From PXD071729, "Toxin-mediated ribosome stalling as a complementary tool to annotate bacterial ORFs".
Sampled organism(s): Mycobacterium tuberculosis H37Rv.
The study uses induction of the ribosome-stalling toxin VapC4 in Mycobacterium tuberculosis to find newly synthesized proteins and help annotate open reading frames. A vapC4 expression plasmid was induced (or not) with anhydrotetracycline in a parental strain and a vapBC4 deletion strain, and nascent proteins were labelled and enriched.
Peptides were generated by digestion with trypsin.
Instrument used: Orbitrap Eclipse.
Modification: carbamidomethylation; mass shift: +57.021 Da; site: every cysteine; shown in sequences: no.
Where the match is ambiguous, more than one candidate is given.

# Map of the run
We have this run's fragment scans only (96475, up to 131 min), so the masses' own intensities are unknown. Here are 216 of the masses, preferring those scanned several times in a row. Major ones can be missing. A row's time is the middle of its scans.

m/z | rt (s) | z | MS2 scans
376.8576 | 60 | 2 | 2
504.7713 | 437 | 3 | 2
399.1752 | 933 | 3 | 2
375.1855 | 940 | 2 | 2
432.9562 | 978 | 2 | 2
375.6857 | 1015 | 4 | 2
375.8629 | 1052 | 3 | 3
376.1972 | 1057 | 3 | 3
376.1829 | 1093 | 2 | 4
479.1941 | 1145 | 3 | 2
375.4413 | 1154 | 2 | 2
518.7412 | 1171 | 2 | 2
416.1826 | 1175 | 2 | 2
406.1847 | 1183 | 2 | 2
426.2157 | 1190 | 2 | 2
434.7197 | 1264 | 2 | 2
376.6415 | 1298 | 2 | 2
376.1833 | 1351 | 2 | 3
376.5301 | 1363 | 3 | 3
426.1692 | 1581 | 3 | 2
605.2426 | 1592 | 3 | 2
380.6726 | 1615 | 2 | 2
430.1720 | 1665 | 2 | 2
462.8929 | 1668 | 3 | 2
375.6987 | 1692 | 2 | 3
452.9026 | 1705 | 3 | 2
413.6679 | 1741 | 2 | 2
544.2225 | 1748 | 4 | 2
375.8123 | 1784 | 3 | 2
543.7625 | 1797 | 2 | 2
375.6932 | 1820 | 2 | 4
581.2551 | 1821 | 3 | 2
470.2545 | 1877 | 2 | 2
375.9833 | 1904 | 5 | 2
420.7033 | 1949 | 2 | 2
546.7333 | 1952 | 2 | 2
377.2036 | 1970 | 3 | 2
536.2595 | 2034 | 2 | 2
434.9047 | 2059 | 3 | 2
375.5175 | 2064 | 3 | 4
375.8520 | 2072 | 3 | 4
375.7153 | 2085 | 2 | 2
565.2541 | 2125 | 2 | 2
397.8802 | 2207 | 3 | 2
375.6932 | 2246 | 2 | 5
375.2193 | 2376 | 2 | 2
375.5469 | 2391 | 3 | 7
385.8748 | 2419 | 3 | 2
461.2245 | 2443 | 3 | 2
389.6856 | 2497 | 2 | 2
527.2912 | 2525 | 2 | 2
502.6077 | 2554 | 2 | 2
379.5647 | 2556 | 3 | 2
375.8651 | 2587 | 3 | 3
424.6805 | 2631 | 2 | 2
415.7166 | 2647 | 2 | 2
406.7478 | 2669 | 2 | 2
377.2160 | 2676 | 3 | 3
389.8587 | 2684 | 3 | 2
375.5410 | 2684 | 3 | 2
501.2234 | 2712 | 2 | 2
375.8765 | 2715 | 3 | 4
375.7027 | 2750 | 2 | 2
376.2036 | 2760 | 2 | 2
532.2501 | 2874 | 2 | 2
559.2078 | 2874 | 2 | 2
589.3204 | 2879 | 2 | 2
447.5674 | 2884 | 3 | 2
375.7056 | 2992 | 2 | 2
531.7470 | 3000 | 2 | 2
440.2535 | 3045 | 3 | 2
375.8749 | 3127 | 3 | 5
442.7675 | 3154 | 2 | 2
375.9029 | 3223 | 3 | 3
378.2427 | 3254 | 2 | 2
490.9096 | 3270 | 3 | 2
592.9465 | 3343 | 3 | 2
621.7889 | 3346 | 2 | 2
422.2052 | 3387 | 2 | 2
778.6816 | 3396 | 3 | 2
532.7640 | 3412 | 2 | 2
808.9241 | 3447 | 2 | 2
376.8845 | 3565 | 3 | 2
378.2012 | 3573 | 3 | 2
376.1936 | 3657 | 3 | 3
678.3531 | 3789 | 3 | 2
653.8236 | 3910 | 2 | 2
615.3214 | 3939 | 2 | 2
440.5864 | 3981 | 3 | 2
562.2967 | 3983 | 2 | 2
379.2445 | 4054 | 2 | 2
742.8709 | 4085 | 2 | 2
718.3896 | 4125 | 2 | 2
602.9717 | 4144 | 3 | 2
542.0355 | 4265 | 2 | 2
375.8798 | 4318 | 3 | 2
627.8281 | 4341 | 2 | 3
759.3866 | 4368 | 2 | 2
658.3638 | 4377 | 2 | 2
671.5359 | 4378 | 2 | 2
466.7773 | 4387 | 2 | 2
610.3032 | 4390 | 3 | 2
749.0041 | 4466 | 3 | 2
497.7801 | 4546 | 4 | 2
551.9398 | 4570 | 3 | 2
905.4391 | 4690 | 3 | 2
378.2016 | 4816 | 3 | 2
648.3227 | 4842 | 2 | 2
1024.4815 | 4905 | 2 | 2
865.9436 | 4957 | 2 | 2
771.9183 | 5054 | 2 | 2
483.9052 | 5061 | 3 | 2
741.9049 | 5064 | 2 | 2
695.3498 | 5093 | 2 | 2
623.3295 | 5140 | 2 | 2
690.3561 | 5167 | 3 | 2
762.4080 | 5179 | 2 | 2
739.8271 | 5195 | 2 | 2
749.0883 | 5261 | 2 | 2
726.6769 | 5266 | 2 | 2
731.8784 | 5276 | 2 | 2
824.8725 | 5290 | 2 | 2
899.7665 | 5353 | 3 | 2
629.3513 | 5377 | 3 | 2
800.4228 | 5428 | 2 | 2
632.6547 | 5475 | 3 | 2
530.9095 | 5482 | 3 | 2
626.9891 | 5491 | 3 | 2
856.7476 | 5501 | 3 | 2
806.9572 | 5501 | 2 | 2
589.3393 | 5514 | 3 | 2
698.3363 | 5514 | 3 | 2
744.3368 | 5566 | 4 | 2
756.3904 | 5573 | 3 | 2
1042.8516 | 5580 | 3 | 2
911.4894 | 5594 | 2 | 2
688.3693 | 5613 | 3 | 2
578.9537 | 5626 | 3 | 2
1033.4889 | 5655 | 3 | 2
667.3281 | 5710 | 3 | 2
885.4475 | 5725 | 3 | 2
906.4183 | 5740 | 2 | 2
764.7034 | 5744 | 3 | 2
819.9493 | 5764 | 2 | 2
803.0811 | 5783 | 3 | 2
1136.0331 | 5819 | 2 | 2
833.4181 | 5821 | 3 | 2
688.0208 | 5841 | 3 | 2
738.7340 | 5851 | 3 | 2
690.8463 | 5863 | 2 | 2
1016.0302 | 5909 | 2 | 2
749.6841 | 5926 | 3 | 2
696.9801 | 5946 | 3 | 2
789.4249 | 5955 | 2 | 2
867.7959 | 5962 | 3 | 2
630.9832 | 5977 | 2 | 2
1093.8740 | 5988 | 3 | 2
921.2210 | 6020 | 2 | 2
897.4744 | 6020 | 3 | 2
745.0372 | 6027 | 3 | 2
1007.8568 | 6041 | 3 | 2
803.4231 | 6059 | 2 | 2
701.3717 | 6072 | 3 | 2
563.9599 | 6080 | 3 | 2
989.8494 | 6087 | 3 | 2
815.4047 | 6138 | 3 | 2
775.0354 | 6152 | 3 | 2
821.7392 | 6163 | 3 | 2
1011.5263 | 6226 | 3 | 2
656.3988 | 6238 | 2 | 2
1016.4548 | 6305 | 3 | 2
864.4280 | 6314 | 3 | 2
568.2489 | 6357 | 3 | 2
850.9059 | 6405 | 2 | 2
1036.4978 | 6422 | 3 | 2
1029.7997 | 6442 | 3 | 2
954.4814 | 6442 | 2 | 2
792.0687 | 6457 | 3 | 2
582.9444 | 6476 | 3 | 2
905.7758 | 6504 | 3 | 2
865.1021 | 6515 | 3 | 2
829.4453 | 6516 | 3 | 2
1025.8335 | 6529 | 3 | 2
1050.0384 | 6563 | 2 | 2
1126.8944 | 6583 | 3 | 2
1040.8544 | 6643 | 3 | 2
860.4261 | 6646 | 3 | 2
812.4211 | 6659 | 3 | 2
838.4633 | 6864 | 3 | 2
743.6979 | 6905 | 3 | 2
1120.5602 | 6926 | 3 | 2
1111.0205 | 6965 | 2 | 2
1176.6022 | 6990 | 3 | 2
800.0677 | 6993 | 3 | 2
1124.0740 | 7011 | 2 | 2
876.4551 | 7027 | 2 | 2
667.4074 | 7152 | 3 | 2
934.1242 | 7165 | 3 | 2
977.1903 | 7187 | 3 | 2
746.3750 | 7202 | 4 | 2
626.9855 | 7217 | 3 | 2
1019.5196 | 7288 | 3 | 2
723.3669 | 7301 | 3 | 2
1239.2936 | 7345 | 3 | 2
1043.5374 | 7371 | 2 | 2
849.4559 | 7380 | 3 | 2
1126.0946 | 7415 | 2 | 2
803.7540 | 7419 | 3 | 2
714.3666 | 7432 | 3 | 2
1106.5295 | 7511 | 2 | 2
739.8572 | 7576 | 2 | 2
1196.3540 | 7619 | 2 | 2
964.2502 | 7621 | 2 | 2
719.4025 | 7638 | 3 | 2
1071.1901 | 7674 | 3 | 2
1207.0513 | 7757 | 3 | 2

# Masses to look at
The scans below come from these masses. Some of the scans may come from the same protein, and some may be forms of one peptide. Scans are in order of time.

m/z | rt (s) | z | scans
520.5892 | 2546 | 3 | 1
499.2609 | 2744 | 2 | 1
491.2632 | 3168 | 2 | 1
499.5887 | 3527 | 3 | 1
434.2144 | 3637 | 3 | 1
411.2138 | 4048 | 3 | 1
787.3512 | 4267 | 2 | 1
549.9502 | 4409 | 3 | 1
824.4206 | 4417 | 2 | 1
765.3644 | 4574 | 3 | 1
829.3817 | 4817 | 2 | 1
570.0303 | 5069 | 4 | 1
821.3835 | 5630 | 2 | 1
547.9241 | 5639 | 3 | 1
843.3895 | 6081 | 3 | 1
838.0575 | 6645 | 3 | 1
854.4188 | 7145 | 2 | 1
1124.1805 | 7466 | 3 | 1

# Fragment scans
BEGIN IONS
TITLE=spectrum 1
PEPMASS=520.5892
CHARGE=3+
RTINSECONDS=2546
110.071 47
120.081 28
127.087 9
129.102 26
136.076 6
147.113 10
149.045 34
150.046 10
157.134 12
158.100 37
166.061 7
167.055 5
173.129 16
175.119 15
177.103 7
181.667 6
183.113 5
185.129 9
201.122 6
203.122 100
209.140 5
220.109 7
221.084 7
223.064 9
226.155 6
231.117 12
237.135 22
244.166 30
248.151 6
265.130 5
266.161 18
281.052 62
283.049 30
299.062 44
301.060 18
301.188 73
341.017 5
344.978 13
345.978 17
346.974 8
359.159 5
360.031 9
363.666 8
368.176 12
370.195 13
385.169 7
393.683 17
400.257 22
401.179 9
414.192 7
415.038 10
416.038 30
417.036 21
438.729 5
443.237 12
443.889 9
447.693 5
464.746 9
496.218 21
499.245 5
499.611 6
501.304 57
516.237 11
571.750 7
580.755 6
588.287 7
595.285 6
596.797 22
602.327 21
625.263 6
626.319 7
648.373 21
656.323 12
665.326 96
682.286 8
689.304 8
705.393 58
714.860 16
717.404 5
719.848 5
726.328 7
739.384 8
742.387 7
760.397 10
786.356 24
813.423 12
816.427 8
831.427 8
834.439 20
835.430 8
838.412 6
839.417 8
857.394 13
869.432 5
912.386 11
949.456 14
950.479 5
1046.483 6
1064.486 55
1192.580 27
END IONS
Identified fragments: {"y1 +K": 147.11, "y2 +P": 244.17, "y3 +G": 301.19, "y4 +V": 400.26, "y5 +T": 501.30, "y6 +F": 648.37, "y7 +G": 705.39, "y8 +E": 834.44, "y9 +D": 949.46, "y10 +D": 1064.49, "y11 +K": 1192.58, "y11++": 596.80, "y12++ +H": 665.33, "y12+++": 443.89, "y13++ +V": 714.86, "b2 +MV": 231.12, "b3 +H": 368.18, "b6 +KDD": 726.33, "b6++": 363.67, "b8 +EG": 912.39, "b10++ +FT": 580.76, "y1-H2O": 129.10, "y2-H2O": 226.16, "y8-H2O": 816.43, "y10-H2O": 1046.48, "y11-NH3++": 588.29, "y12-H2O++": 656.32, "b8-H2O++": 447.69, "b10-H2O++": 571.75, "a2": 203.12, "internal TV-CO": 173.13, "internal TV-H2O": 183.11, "internal TV": 201.12, "internal VH-CO": 209.14, "internal VH": 237.14, "internal HK": 266.16, "internal KDD": 359.16, "internal HKDD": 496.22, "imm H": 110.07, "imm F": 120.08}
Putative IDs:
#1 MVHKDDEGFTVGPK (high)
From: Probable acyl-CoA dehydrogenase FadE25 (fadE25, P9WQG1)

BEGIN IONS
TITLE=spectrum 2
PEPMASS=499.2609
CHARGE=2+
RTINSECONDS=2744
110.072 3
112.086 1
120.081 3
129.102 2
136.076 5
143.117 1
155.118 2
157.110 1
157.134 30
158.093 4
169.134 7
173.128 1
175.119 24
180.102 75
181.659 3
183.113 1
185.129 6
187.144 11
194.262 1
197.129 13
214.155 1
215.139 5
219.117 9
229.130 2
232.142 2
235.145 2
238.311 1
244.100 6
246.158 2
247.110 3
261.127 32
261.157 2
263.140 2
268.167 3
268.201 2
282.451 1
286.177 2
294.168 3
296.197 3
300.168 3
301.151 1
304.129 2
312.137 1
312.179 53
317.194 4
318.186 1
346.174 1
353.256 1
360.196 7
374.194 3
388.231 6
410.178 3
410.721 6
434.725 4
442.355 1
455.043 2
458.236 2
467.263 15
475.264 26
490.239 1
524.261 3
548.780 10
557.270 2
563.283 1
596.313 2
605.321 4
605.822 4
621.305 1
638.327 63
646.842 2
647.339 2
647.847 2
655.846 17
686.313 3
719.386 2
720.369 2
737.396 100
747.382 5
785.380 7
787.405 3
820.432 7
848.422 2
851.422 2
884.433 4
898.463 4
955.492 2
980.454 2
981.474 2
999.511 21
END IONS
Identified fragments: {"y1 +R": 175.12, "y2 +A": 246.16, "y3 +A": 317.19, "y4 +A": 388.23, "y5 +S": 475.26, "y6 +Y": 638.33, "y7 +V": 737.40, "y8 +M[Oxidation]": 884.43, "b2 +LM[Oxidation]": 261.13, "b3 +V": 360.20, "y1-H2O": 157.11, "y1-NH3": 158.09, "y2-NH3": 229.13, "y3-NH3": 300.17, "y5-NH3": 458.24, "y6-NH3": 621.31, "y7-H2O": 719.39, "y7-NH3": 720.37, "y8-CH4SO": 820.43, "b2-CH4SO": 197.13, "b3-CH4SO": 296.20, "parent-CH4SO++": 467.26, "internal M[Oxidation]V-CO": 219.12, "internal VY-CO": 235.15, "internal M[Oxidation]V": 247.11, "internal VY": 263.14, "internal SAAA": 301.15, "internal M[Oxidation]VY": 410.18, "imm R-NH3": 112.09, "imm Y": 136.08}
Putative IDs:
#1 LM[Oxidation]VYSAAAR (high)
From: Probable acyl-CoA dehydrogenase FadE25 (fadE25, P9WQG1)

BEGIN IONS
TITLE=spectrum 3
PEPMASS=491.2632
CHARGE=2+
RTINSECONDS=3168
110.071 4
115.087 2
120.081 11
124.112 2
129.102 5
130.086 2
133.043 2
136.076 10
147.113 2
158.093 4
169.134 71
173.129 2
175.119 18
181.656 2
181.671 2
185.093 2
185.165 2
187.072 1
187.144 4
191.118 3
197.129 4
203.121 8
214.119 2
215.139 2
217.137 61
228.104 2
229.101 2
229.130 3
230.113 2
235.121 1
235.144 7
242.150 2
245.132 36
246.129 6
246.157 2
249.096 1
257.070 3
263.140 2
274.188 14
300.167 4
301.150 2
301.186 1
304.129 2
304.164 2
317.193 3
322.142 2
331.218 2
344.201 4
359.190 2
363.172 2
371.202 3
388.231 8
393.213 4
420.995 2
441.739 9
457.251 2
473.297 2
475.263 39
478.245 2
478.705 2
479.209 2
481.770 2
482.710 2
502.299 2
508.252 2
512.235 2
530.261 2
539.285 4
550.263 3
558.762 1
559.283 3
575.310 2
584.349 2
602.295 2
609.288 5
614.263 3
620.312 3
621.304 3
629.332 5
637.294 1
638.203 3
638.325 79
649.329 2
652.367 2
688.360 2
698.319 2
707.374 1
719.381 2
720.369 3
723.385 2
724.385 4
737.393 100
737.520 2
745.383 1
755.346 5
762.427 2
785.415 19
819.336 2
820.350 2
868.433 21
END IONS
Compared with scan 2, this peptide measures about 16.00 Da lighter. Shared peaks include scan 2's y1, y2, y3, y4, y5, y6 and y7. Shifted by that mass: that scan's b2 to 245.13, b3 to 344.20, y8 to 868.43.
Identified fragments: {"y1 +R": 175.12, "y2 +A": 246.16, "y3 +A": 317.19, "y4 +A": 388.23, "y5 +S": 475.26, "y6 +Y": 638.33, "y7 +V": 737.39, "y8 +M": 868.43, "b2 +LM": 245.13, "b3 +V": 344.20, "y1-NH3": 158.09, "y2-NH3": 229.13, "y3-NH3": 300.17, "y4-NH3": 371.20, "y5-H2O": 457.25, "y6-H2O": 620.31, "y6-NH3": 621.30, "y7-H2O": 719.38, "y7-NH3": 720.37, "a2": 217.14, "internal AAA": 214.12, "internal SAA": 230.11, "internal VY-CO": 235.14, "internal VY": 263.14, "internal SAAA": 301.15, "internal YSA-H2O": 304.13, "internal YSA": 322.14, "imm Y": 136.08}
Putative IDs:
#1 LMVYSAAAR (high)
From: Probable acyl-CoA dehydrogenase FadE25 (fadE25, P9WQG1)

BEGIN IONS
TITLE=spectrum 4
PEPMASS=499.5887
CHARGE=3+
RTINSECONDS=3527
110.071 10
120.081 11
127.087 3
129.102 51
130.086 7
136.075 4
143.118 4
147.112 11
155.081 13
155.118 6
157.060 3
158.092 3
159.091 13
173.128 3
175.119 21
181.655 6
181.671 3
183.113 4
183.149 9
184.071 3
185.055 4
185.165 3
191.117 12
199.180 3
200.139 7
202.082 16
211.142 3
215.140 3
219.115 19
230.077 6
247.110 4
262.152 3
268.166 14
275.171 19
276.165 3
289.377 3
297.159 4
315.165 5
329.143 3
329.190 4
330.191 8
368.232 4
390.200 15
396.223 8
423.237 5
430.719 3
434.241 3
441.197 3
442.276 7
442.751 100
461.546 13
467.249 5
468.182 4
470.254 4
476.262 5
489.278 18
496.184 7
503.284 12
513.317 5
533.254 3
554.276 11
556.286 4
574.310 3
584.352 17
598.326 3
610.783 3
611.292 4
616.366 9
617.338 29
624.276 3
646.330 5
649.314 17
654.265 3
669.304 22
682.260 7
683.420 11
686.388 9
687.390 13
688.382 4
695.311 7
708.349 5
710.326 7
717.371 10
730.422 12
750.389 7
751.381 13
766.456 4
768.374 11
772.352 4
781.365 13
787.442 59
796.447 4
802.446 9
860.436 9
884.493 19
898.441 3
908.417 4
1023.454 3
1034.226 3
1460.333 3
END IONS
Identified fragments: {"y1 +K": 147.11, "y3 +GA": 275.17, "y4 +N[Deamidated]": 390.20, "y5 +L": 503.28, "y6 +I": 616.37, "y7 +W": 802.45, "y8++ +H": 470.25, "y10++ +GD": 556.29, "y12++ +AD": 649.31, "b2 +AK": 200.14, "b7": 695.31, "b8++ +W": 441.20, "b10++ +IL": 554.28, "y1-H2O": 129.10, "y1-NH3": 130.09, "b2-NH3": 183.11, "b3-H2O++": 127.09, "imm H": 110.07, "imm W": 159.09}
Putative IDs:
#1 AKADGDHWILN[Deamidated]GAK (high)
From: Probable acyl-CoA dehydrogenase FadE25 (fadE25, P9WQG1)

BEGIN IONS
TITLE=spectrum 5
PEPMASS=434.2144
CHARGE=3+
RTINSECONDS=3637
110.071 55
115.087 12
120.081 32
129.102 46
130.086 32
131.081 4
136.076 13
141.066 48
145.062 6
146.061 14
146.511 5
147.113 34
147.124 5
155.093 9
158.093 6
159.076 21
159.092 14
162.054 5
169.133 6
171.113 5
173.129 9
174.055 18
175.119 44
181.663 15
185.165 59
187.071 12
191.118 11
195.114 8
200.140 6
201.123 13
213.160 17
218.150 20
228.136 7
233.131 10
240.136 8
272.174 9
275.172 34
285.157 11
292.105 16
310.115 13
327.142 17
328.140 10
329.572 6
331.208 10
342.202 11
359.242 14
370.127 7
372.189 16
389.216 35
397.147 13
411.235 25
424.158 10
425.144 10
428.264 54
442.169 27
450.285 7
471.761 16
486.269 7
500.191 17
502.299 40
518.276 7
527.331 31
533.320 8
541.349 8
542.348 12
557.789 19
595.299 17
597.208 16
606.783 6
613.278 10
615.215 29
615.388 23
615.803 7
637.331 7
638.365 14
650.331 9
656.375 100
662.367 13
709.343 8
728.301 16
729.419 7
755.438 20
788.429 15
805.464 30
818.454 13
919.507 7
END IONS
Identified fragments: {"y1 +K": 147.11, "y2 +A": 218.15, "y3 +G": 275.17, "y4 +N": 389.22, "y4++": 195.11, "y5 +L": 502.30, "y6 +I": 615.39, "y7 +W[Trp->Kynurenin]": 805.46, "y8++ +H": 471.76, "y10++ +GD": 557.79, "b2 +AD": 187.07, "y1-H2O": 129.10, "y1-NH3": 130.09, "y2-H2O": 200.14, "y2-NH3": 201.12, "y4-NH3": 372.19, "y7-NH3": 788.43, "y11-NH3++": 606.78, "a2": 159.08, "internal LNG": 285.16, "internal GDH": 310.12, "internal DGDH": 425.14, "internal GDHW[Trp->Kynurenin]": 500.19, "imm H": 110.07, "imm W": 159.09}
Putative IDs:
#1 ADGDHW[Trp->Kynurenin]ILNGAK (fairly high)
From: Probable acyl-CoA dehydrogenase FadE25 (fadE25, P9WQG1)

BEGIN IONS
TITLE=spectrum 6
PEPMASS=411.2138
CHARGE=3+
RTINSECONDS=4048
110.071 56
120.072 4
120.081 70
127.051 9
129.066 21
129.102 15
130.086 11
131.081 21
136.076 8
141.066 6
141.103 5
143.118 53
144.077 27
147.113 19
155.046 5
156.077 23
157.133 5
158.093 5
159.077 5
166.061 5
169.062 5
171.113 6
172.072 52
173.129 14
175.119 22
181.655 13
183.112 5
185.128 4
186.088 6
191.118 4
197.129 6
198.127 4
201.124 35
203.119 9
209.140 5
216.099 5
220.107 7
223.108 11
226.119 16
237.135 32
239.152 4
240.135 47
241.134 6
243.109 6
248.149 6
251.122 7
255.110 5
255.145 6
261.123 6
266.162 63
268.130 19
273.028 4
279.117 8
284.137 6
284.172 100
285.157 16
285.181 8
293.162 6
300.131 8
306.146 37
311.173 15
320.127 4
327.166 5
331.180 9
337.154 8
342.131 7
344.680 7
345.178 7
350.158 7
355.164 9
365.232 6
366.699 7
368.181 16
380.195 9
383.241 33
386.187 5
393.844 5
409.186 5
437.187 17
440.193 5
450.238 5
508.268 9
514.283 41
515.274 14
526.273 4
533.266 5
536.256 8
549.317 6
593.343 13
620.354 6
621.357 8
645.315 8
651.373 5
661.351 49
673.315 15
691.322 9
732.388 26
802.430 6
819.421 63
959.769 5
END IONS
Identified fragments: {"y1 +K": 147.11, "y2 +H": 284.17, "y3 +V": 383.24, "y4 +M": 514.28, "y5 +F": 661.35, "y5++": 331.18, "y6 +A": 732.39, "y6++": 366.70, "y7 +S": 819.42, "b2 +GA": 129.07, "b3 +N": 243.11, "b4 +G": 300.13, "y1-H2O": 129.10, "y1-NH3": 130.09, "y2-H2O": 266.16, "y3-H2O": 365.23, "internal NGI": 285.16, "internal SAF": 306.15, "internal SAFM": 437.19, "imm H": 110.07, "imm F": 120.08}
Putative IDs:
#1 GANGISAFMVHK (high)
From: Probable acyl-CoA dehydrogenase FadE25 (fadE25, P9WQG1)

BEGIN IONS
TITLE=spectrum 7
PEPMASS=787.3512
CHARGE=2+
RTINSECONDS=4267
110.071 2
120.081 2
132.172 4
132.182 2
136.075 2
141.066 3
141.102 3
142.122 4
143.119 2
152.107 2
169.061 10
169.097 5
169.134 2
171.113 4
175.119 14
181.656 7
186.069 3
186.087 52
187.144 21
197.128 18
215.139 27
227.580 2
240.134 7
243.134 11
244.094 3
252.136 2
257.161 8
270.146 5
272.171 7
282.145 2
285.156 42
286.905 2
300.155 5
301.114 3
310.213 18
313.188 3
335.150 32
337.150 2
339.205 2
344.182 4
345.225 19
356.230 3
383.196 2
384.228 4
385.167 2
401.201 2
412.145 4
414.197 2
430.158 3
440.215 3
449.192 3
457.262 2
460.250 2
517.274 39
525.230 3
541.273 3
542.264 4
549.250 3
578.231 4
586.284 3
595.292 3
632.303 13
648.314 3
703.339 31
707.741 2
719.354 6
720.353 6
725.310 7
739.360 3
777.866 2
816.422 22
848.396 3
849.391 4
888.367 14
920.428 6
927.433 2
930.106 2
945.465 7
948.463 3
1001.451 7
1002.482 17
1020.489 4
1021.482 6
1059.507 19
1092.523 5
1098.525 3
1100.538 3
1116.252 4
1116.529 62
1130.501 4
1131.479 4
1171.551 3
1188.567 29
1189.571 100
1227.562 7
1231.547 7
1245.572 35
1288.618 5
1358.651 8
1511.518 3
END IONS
Identified fragments: {"y1 +R": 175.12, "y2 +C": 335.15, "y3 +N": 449.19, "y4 +E": 578.23, "y5 +F": 725.31, "y6 +Y": 888.37, "y7 +L": 1001.45, "y8 +E": 1130.50, "y9 +T": 1231.55, "b8": 849.39, "imm F": 120.08, "imm Y": 136.08}
Putative IDs:
#1 GSPTTELYFENCR (fairly high)
From: Probable acyl-CoA dehydrogenase FadE25 (fadE25, P9WQG1)
Likely also present: LTLEGGGELADGDAVR (2+, m/z 786.90): b2 215.14, y3 345.23, b4 457.26, y4 460.25, y5 517.27, y6 632.30, y7 703.34, y8 816.42, y9 945.47, y10 1002.48, y11 1059.51, y12 1116.53, y13 1245.57, y14 1358.65

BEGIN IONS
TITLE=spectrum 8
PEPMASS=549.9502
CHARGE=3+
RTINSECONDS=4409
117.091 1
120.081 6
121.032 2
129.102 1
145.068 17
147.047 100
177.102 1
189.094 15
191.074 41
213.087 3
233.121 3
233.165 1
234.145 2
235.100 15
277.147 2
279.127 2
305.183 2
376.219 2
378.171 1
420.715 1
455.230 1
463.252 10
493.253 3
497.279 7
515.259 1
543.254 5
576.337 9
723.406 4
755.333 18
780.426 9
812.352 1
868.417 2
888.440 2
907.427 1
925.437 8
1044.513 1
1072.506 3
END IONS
Identified fragments: {"y2 +SK": 234.15, "y3 +A": 305.18, "y4 +A": 376.22, "y5 +S": 463.25, "y6 +I": 576.34, "y7 +F": 723.41, "y8 +G": 780.43, "b5": 543.25, "b7 +PD": 755.33, "b7++": 378.17, "b8 +L": 868.42, "b9 +G": 925.44, "b10 +F": 1072.51, "y1-H2O": 129.10, "b9-H2O": 907.43, "a5": 515.26, "a10": 1044.51, "imm F": 120.08}
Putative IDs:
#1 AERGEPDLGFISAASK (high)
From: Probable acyl-CoA dehydrogenase FadE25 (fadE25, P9WQG1)

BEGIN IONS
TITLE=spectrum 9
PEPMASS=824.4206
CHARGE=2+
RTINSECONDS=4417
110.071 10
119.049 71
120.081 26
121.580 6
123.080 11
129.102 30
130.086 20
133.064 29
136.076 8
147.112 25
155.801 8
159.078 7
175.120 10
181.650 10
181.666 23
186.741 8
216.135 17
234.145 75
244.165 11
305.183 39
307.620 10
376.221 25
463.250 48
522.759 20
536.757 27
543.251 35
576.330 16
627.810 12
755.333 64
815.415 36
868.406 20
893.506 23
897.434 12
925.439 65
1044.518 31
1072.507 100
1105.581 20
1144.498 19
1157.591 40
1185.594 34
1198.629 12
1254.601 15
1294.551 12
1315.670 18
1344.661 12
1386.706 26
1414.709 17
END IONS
The same neutral mass as scan 8, in a different charge state and at about the same time. Recurring here: scan 8's b8, b9, b10, y2, y3, y4, y5 and y6.
Identified fragments: {"y1 +K": 147.11, "y2 +S": 234.15, "y3 +A": 305.18, "y4 +A": 376.22, "y5 +S": 463.25, "y6 +I": 576.33, "y9 +LGF": 893.51, "y11 +PD": 1105.58, "b5": 543.25, "b7 +PD": 755.33, "b8 +L": 868.41, "b9 +G": 925.44, "b10 +F": 1072.51, "b10++": 536.76, "b11 +I": 1185.59, "b14 +SAA": 1414.71, "y1-H2O": 129.10, "y1-NH3": 130.09, "y2-H2O": 216.14, "b12-H2O": 1254.60, "b12-H2O++": 627.81, "a10": 1044.52, "a11": 1157.59, "a14": 1386.71, "parent-H2O++": 815.42, "internal SA": 159.08, "imm F": 120.08}
Putative IDs:
#1 AERGEPDLGFISAASK (high)
From: Probable acyl-CoA dehydrogenase FadE25 (fadE25, P9WQG1)

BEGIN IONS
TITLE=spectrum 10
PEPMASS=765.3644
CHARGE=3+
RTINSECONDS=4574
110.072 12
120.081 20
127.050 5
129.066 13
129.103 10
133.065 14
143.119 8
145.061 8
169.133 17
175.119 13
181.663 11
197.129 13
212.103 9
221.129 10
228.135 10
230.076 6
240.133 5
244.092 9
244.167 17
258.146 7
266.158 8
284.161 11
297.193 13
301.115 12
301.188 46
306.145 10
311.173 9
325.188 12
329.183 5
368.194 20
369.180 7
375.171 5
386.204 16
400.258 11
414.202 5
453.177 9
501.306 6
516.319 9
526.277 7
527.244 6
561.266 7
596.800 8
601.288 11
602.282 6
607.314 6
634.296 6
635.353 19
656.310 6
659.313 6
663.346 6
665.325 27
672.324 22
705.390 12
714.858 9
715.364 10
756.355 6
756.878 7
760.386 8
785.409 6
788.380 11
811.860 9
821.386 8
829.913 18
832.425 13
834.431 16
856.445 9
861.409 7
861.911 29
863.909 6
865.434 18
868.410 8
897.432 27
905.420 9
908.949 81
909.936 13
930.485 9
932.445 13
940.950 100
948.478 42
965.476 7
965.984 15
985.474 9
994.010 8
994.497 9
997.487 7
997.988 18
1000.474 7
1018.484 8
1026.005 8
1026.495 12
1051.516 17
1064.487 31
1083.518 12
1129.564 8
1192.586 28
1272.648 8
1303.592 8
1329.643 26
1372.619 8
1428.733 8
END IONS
Relative to scan 1, the neutral mass is about 734.33 Da heavier. Recurring here: scan 1's y5, y7, y8, y10, y11, y11++, y12++ and y13++.
Identified fragments: {"y2 +PK": 244.17, "y3 +G": 301.19, "y4 +V": 400.26, "y5 +T": 501.31, "y7 +GF": 705.39, "y8 +E": 834.43, "y10 +DD": 1064.49, "y11 +K": 1192.59, "y11++": 596.80, "y12 +H": 1329.64, "y12++": 665.33, "y13 +V": 1428.73, "y13++": 714.86, "y14++ +M[Oxidation]": 788.38, "y15++ +F": 861.91, "y16++ +A": 897.43, "y17++ +S": 940.95, "y18++ +I": 997.49, "y19++ +G": 1026.01, "y20++ +N[Deamidated]": 1083.52, "b2 +GA": 129.07, "b3 +N[Deamidated]": 244.09, "b4 +G": 301.12, "b5 +I": 414.20, "y1-H2O": 129.10, "y3-NH3": 284.16, "y9-NH3": 932.45, "y12-H2O++": 656.31, "y15-CH4SO++": 829.91, "y16-CH4SO++": 865.43, "y17-CH4SO++": 908.95, "y20-CH4SO++": 1051.52, "a5": 386.20, "internal GIS-H2O": 240.13, "internal GIS": 258.15, "internal SAF": 306.15, "internal GISA": 329.18, "imm H": 110.07, "imm F": 120.08, "y13++ isotope": 715.36}
Putative IDs:
#1 GAN[Deamidated]GISAFM[Oxidation]VHKDDEGFTVGPK (high)
From: Probable acyl-CoA dehydrogenase FadE25 (fadE25, P9WQG1)

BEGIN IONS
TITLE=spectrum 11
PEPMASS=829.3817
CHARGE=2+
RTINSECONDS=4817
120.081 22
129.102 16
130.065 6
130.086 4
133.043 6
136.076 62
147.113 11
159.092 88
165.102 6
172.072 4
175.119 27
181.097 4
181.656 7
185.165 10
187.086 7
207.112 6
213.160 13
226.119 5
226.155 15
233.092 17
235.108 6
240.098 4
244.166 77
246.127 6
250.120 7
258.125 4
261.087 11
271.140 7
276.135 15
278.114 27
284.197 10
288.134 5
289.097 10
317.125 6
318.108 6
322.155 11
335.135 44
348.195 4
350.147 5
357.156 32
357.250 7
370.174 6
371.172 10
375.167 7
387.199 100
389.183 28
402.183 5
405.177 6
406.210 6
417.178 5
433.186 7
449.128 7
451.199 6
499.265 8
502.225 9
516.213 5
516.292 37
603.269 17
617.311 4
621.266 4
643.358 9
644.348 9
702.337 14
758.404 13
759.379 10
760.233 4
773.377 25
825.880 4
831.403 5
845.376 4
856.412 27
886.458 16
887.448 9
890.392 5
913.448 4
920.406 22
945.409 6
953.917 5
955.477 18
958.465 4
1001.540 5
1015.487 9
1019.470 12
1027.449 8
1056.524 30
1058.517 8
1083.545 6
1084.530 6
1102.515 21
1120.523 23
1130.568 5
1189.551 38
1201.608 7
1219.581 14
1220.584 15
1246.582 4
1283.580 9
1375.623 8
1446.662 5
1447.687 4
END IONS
Identified fragments: {"y1 +R": 175.12, "y3 +PD": 387.20, "y4 +D": 502.23, "y5 +T": 603.27, "y6 +V": 702.34, "y7 +A": 773.38, "y8 +M[Oxidation]": 920.41, "y9 +V": 1019.47, "y10 +T": 1120.52, "y11 +Y": 1283.58, "b3 +STW": 375.17, "y3-NH3": 370.17, "y8-CH4SO": 856.41, "y9-CH4SO": 955.48, "y10-CH4SO": 1056.52, "y10-H2O": 1102.52, "y11-CH4SO": 1219.58, "b3-H2O": 357.16, "b5-H2O": 621.27, "imm Y": 136.08, "imm W": 159.09, "y11-CH4SO isotope": 1220.58}
Putative IDs:
#1 STWYTVM[Oxidation]AVTDPDR (high)
From: Probable acyl-CoA dehydrogenase FadE25 (fadE25, P9WQG1)
Likely also present: LVAWSSEGGQGAPPFR (2+, m/z 829.92): b2 213.16, b3 284.20, y4 516.29, y6 644.35, y10 1015.49, y12 1189.55, y13 1375.62, y14 1446.66

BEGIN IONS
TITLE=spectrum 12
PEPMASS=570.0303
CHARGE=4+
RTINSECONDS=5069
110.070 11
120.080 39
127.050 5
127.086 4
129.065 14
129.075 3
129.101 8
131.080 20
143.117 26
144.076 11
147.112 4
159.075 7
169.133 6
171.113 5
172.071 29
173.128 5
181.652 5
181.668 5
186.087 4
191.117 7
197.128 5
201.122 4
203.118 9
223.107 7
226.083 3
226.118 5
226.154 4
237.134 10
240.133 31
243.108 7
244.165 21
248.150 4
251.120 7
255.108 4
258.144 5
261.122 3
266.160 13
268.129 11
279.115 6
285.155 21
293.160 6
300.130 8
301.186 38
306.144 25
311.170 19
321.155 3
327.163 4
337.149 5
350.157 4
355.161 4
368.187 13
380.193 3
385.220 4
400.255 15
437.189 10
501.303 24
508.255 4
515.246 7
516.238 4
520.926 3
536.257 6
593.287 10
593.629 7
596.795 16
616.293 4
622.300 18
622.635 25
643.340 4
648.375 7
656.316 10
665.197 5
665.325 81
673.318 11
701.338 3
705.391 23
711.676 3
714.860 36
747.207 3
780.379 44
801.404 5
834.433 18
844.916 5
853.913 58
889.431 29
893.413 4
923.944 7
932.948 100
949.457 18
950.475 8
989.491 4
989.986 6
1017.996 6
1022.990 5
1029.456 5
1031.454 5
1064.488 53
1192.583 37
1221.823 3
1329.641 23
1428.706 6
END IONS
Relative to scan 1, this peptide measures about 717.35 Da heavier. Recurring here: that scan's y7, y8, y9, y10, y11, y11++, y12++ and y13++.
Identified fragments: {"y1 +K": 147.11, "y2 +P": 244.17, "y3 +G": 301.19, "y4 +V": 400.26, "y5 +T": 501.30, "y6 +F": 648.38, "y7 +G": 705.39, "y8 +E": 834.43, "y9 +D": 949.46, "y10 +D": 1064.49, "y11 +K": 1192.58, "y11++": 596.80, "y12 +H": 1329.64, "y12++": 665.33, "y13 +V": 1428.71, "y13++": 714.86, "y14++ +M": 780.38, "y15++ +F": 853.91, "y16++ +A": 889.43, "y16+++": 593.29, "y17++ +S": 932.95, "y17+++": 622.30, "y18++ +I": 989.49, "y19++ +G": 1018.00, "b2 +GA": 129.07, "b3 +N": 243.11, "b4 +G": 300.13, "y1-H2O": 129.10, "y2-H2O": 226.15, "y17-H2O++": 923.94, "b3-NH3": 226.08, "b13-NH3++": 656.32, "internal SA-CO": 131.08, "internal GI-CO": 143.12, "internal NG-CO": 144.08, "internal SA": 159.08, "internal GI": 171.11, "internal NG": 172.07, "internal IS-CO": 173.13, "internal AN": 186.09, "internal IS": 201.12, "internal VH": 237.13, "internal GIS-H2O": 240.13, "internal FM-CO": 251.12, "internal GIS": 258.14, "internal HK": 266.16, "internal FM": 279.12, "internal NGI": 285.16, "internal SAF": 306.14, "internal FMVH": 515.25, "imm H": 110.07, "imm F": 120.08, "y17+++ isotope": 622.64, "y18++ isotope": 989.99}
Putative IDs:
#1 GANGISAFMVHKDDEGFTVGPK (high)
From: Probable acyl-CoA dehydrogenase FadE25 (fadE25, P9WQG1)

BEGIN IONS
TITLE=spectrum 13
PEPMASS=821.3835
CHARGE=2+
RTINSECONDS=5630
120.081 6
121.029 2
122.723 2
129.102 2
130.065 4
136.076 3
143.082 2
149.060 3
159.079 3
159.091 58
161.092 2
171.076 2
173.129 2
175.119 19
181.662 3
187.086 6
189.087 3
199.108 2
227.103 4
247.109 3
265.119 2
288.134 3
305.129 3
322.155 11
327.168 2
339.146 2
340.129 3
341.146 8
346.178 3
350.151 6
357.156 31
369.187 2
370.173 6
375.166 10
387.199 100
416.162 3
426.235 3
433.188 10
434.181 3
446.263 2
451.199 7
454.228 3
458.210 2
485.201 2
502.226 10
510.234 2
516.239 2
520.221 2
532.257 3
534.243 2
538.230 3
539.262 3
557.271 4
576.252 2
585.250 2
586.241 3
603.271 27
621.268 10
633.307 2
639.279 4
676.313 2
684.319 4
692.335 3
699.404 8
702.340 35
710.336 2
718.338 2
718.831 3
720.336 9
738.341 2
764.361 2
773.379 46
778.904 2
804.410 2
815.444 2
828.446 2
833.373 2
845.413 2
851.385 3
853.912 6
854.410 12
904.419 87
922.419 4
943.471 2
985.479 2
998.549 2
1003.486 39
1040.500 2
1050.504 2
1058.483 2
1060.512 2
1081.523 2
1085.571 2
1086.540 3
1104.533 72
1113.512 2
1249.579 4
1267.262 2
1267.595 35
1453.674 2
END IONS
Relative to scan 11, the neutral mass is about 16.00 Da lighter. The peaks in common include that scan's b3, y1, y3, y4, y5, y6 and y7. Shifted by that mass: scan 11's y8 to 904.42, y9 to 1003.49, y10 to 1104.53, y11 to 1267.60.
Identified fragments: {"y1 +R": 175.12, "y3 +PD": 387.20, "y4 +D": 502.23, "y5 +T": 603.27, "y6 +V": 702.34, "y7 +A": 773.38, "y8 +M": 904.42, "y9 +V": 1003.49, "y10 +T": 1104.53, "y11 +Y": 1267.60, "y12 +W": 1453.67, "b2 +ST": 189.09, "b3 +W": 375.17, "b4 +Y": 538.23, "b5 +T": 639.28, "b6 +V": 738.34, "y3-H2O": 369.19, "y3-NH3": 370.17, "y4-NH3": 485.20, "y5-NH3": 586.24, "y9-H2O": 985.48, "y11-H2O": 1249.58, "y12-H2O++": 718.34, "y12-NH3++": 718.83, "b2-H2O": 171.08, "b3-H2O": 357.16, "b4-H2O": 520.22, "b5-H2O": 621.27, "b6-H2O": 720.34, "b7-H2O": 851.39, "b8-H2O": 922.42, "a2": 161.09, "a4": 510.23, "internal YT-H2O": 247.11, "internal YT": 265.12, "internal TW": 288.13, "internal WY-CO": 322.16, "internal WY": 350.15, "internal TWY-H2O": 433.19, "internal TWY": 451.20, "imm Y": 136.08, "imm W": 159.09}
Putative IDs:
#1 STWYTVMAVTDPDR (high)
From: Probable acyl-CoA dehydrogenase FadE25 (fadE25, P9WQG1)

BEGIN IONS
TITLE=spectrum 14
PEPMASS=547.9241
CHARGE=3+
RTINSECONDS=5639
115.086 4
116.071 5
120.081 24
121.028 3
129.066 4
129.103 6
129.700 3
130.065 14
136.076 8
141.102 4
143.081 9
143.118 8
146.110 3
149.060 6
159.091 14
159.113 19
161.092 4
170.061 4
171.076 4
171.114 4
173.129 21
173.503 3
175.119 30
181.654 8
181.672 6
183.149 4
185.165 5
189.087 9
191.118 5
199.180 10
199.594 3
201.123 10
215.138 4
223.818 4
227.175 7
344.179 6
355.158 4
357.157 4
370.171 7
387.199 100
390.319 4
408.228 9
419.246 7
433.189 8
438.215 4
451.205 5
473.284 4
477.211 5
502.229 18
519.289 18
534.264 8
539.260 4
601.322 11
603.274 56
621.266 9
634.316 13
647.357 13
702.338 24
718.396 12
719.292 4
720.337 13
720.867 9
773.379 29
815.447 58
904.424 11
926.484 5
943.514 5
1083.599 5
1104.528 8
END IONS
Same neutral mass as scan 13, in a different charge state and at about the same time. Recurring here: that scan's y1, y3, y4, y5, y6, y7, y8 and y10.
Identified fragments: {"y1 +R": 175.12, "y3 +PD": 387.20, "y4 +D": 502.23, "y5 +T": 603.27, "y6 +V": 702.34, "y7 +A": 773.38, "y8 +M": 904.42, "y10 +TV": 1104.53, "b2 +ST": 189.09, "y3-NH3": 370.17, "b2-H2O": 171.08, "b3-H2O": 357.16, "b5-H2O": 621.27, "b6-H2O": 720.34, "a2": 161.09, "internal AV-CO": 143.12, "internal AV": 171.11, "internal TV-CO": 173.13, "internal TV": 201.12, "imm Y": 136.08, "imm W": 159.09}
Putative IDs:
#1 STWYTVMAVTDPDR (high)
From: Probable acyl-CoA dehydrogenase FadE25 (fadE25, P9WQG1)
Likely also present: ILTSGEVQPAIDMLR (3+, m/z 548.30): b2 227.18, y3 419.25, b6 601.32, y5 647.36, y6 718.40, y7 815.45

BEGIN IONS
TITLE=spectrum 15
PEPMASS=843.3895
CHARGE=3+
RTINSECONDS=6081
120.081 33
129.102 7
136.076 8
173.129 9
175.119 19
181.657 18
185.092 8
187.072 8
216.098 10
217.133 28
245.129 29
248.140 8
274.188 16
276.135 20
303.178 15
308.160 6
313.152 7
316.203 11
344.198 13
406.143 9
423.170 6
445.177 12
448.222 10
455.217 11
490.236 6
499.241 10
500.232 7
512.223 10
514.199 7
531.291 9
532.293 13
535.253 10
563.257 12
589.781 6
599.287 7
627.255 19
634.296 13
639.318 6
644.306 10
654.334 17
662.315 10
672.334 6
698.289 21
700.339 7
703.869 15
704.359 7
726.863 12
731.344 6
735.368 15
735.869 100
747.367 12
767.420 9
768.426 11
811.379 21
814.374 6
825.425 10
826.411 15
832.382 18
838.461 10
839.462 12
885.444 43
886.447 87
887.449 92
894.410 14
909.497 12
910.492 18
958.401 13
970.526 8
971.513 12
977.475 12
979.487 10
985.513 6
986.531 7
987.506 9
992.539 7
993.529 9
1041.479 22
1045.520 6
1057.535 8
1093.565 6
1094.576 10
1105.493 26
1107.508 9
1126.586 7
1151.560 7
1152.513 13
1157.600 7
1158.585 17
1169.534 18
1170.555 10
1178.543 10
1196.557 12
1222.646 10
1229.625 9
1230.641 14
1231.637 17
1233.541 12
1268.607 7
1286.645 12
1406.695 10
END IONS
Identified fragments: {"y4": 512.22, "y5 +D": 627.26, "y6 +A": 698.29, "y7 +L": 811.38, "y8 +M[Oxidation]": 958.40, "y9 +F": 1105.49, "y10 +Q": 1233.54, "b2 +QF": 276.14, "b6": 662.32, "b11": 1196.56, "y1-H2O": 129.10, "y8-CH4SO": 894.41, "y9-CH4SO": 1041.48, "y10-CH4SO": 1169.53, "y11-CH4SO": 1268.61, "b4-NH3": 445.18, "b6-H2O": 644.31, "b7-H2O": 731.34, "b8-H2O": 832.38, "b10-H2O": 1107.51, "b11-H2O": 1178.54, "a2": 248.14, "imm F": 120.08}
Putative IDs:
#1 QFGESISTFQAVQFM[Oxidation]LADM[Dioxidation]AMK (very low)
#2 QFGESISTFQAVQFM[Oxidation]LADMAM[Dioxidation]K (very low)
From: Probable acyl-CoA dehydrogenase FadE25 (fadE25, P9WQG1), if the peptide is right

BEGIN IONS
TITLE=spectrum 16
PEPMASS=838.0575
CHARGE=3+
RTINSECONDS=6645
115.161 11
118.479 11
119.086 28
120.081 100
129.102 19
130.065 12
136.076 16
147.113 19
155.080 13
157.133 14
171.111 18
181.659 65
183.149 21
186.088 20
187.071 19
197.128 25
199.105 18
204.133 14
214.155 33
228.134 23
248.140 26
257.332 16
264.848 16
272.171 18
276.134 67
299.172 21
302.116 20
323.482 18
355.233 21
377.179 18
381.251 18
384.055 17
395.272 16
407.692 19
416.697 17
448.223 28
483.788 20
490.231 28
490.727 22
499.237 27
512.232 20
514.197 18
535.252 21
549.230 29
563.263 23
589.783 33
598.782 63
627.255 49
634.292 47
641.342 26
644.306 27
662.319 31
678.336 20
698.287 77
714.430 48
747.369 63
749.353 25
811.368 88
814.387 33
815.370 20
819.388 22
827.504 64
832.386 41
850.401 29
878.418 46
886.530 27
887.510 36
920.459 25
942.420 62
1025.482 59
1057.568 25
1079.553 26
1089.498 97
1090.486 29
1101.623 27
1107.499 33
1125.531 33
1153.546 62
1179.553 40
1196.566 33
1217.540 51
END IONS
Identified fragments: {"y1 +K": 147.11, "y4 +M[Oxidation]AM[Oxidation]": 512.23, "y5 +D": 627.26, "y6 +A": 698.29, "y7 +L": 811.37, "y8 +M": 942.42, "y9 +F": 1089.50, "y10 +Q": 1217.54, "y19++": 1090.49, "b2 +QF": 276.13, "b5 +GES": 549.23, "b6 +I": 662.32, "b7 +S": 749.35, "b8 +T": 850.40, "b10 +FQ": 1125.53, "b11 +A": 1196.57, "y1-H2O": 129.10, "y4-CH4SO": 448.22, "y6-CH4SO": 634.29, "y8-CH4SO": 878.42, "y9-CH4SO": 1025.48, "y10-CH4SO": 1153.55, "b6-H2O": 644.31, "b10-H2O": 1107.50, "b11-NH3": 1179.55, "a2": 248.14, "parent-NH3+++": 832.39, "internal QAV": 299.17, "imm F": 120.08}
Putative IDs:
#1 QFGESISTFQAVQFMLADM[Oxidation]AM[Oxidation]K (high)
From: Probable acyl-CoA dehydrogenase FadE25 (fadE25, P9WQG1)

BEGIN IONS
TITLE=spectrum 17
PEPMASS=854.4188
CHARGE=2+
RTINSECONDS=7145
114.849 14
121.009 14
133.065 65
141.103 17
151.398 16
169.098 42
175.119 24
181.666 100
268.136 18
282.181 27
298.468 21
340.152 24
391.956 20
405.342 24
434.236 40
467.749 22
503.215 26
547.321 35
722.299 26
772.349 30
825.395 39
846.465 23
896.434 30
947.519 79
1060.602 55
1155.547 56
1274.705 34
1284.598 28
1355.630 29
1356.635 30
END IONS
Identified fragments: {"y1 +R": 175.12, "y11": 1155.55, "y12 +E": 1284.60, "y13 +A": 1355.63, "b2 +PA": 169.10, "b3 +L": 282.18, "a2": 141.10, "y13 isotope": 1356.64}
Putative IDs:
#1 PALAAEGAMASYALSER (high)
From: Probable acyl-CoA dehydrogenase FadE25 (fadE25, P9WQG1)

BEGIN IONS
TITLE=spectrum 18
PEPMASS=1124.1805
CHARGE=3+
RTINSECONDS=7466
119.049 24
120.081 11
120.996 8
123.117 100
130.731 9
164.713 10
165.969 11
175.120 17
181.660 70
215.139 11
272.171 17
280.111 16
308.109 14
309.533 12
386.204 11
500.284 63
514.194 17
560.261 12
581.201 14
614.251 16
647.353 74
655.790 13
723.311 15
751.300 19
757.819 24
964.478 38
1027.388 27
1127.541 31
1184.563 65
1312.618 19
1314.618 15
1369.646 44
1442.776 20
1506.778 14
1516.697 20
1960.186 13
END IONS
Identified fragments: {"y1 +R": 175.12, "y4 +PVE": 500.28, "y5 +F": 647.35, "y8 +TTD": 964.48, "y9 +Y": 1127.54, "y10 +G": 1184.56, "y12 +GA": 1312.62, "y13 +G": 1369.65, "y14 +F": 1516.70, "b2 +CF": 308.11, "b5 +ASD": 581.20, "b7 +VA": 751.30, "b9 +M[Oxidation]E": 1027.39, "y3-NH3": 386.20, "a2": 280.11, "a7": 723.31, "imm F": 120.08}
Putative IDs:
#1 CFASDVAM[Oxidation]EVTTDAVQLFGGAGYTTDFPVER (fairly high)
From: Probable acyl-CoA dehydrogenase FadE25 (fadE25, P9WQG1)

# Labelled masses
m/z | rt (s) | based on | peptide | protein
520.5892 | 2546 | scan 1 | MVHKDDEGFTVGPK | fadE25
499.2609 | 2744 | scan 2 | LM[Oxidation]VYSAAAR | fadE25
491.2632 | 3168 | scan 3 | LMVYSAAAR | fadE25
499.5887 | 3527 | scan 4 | AKADGDHWILN[Deamidated]GAK | fadE25
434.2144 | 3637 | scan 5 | ADGDHW[Trp->Kynurenin]ILNGAK | fadE25
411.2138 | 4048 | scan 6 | GANGISAFMVHK | fadE25
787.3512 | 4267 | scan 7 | GSPTTELYFENCR | fadE25
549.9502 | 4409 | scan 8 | AERGEPDLGFISAASK | fadE25
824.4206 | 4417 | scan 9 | AERGEPDLGFISAASK | fadE25
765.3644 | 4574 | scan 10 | GAN[Deamidated]GISAFM[Oxidation]VHKDDEGFTVGPK | fadE25
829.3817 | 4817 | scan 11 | STWYTVM[Oxidation]AVTDPDR | fadE25
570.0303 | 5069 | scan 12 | GANGISAFMVHKDDEGFTVGPK | fadE25
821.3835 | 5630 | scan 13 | STWYTVMAVTDPDR | fadE25
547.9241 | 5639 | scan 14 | STWYTVMAVTDPDR | fadE25
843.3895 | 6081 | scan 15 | QFGESISTFQAVQFM[Oxidation]LADM[Dioxidation]AMK (only a guess) | fadE25, if the peptide is right
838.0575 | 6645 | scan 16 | QFGESISTFQAVQFMLADM[Oxidation]AM[Oxidation]K | fadE25
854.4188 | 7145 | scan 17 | PALAAEGAMASYALSER | fadE25
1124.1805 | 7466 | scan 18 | CFASDVAM[Oxidation]EVTTDAVQLFGGAGYTTDFPVER | fadE25

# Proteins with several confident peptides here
- Scans 1, 2, 3, 4, 5, 6, 7, 8, 9, 10, 11, 12, 13, 14, 16, 17 and 18: 12 peptides of Probable acyl-CoA dehydrogenase FadE25 (fadE25, P9WQG1). These scans cover residues 121-137, 150-163, 172-207, 215-227, 279-300 and 306-361 of its 389 residues. Scan 15 may belong here too.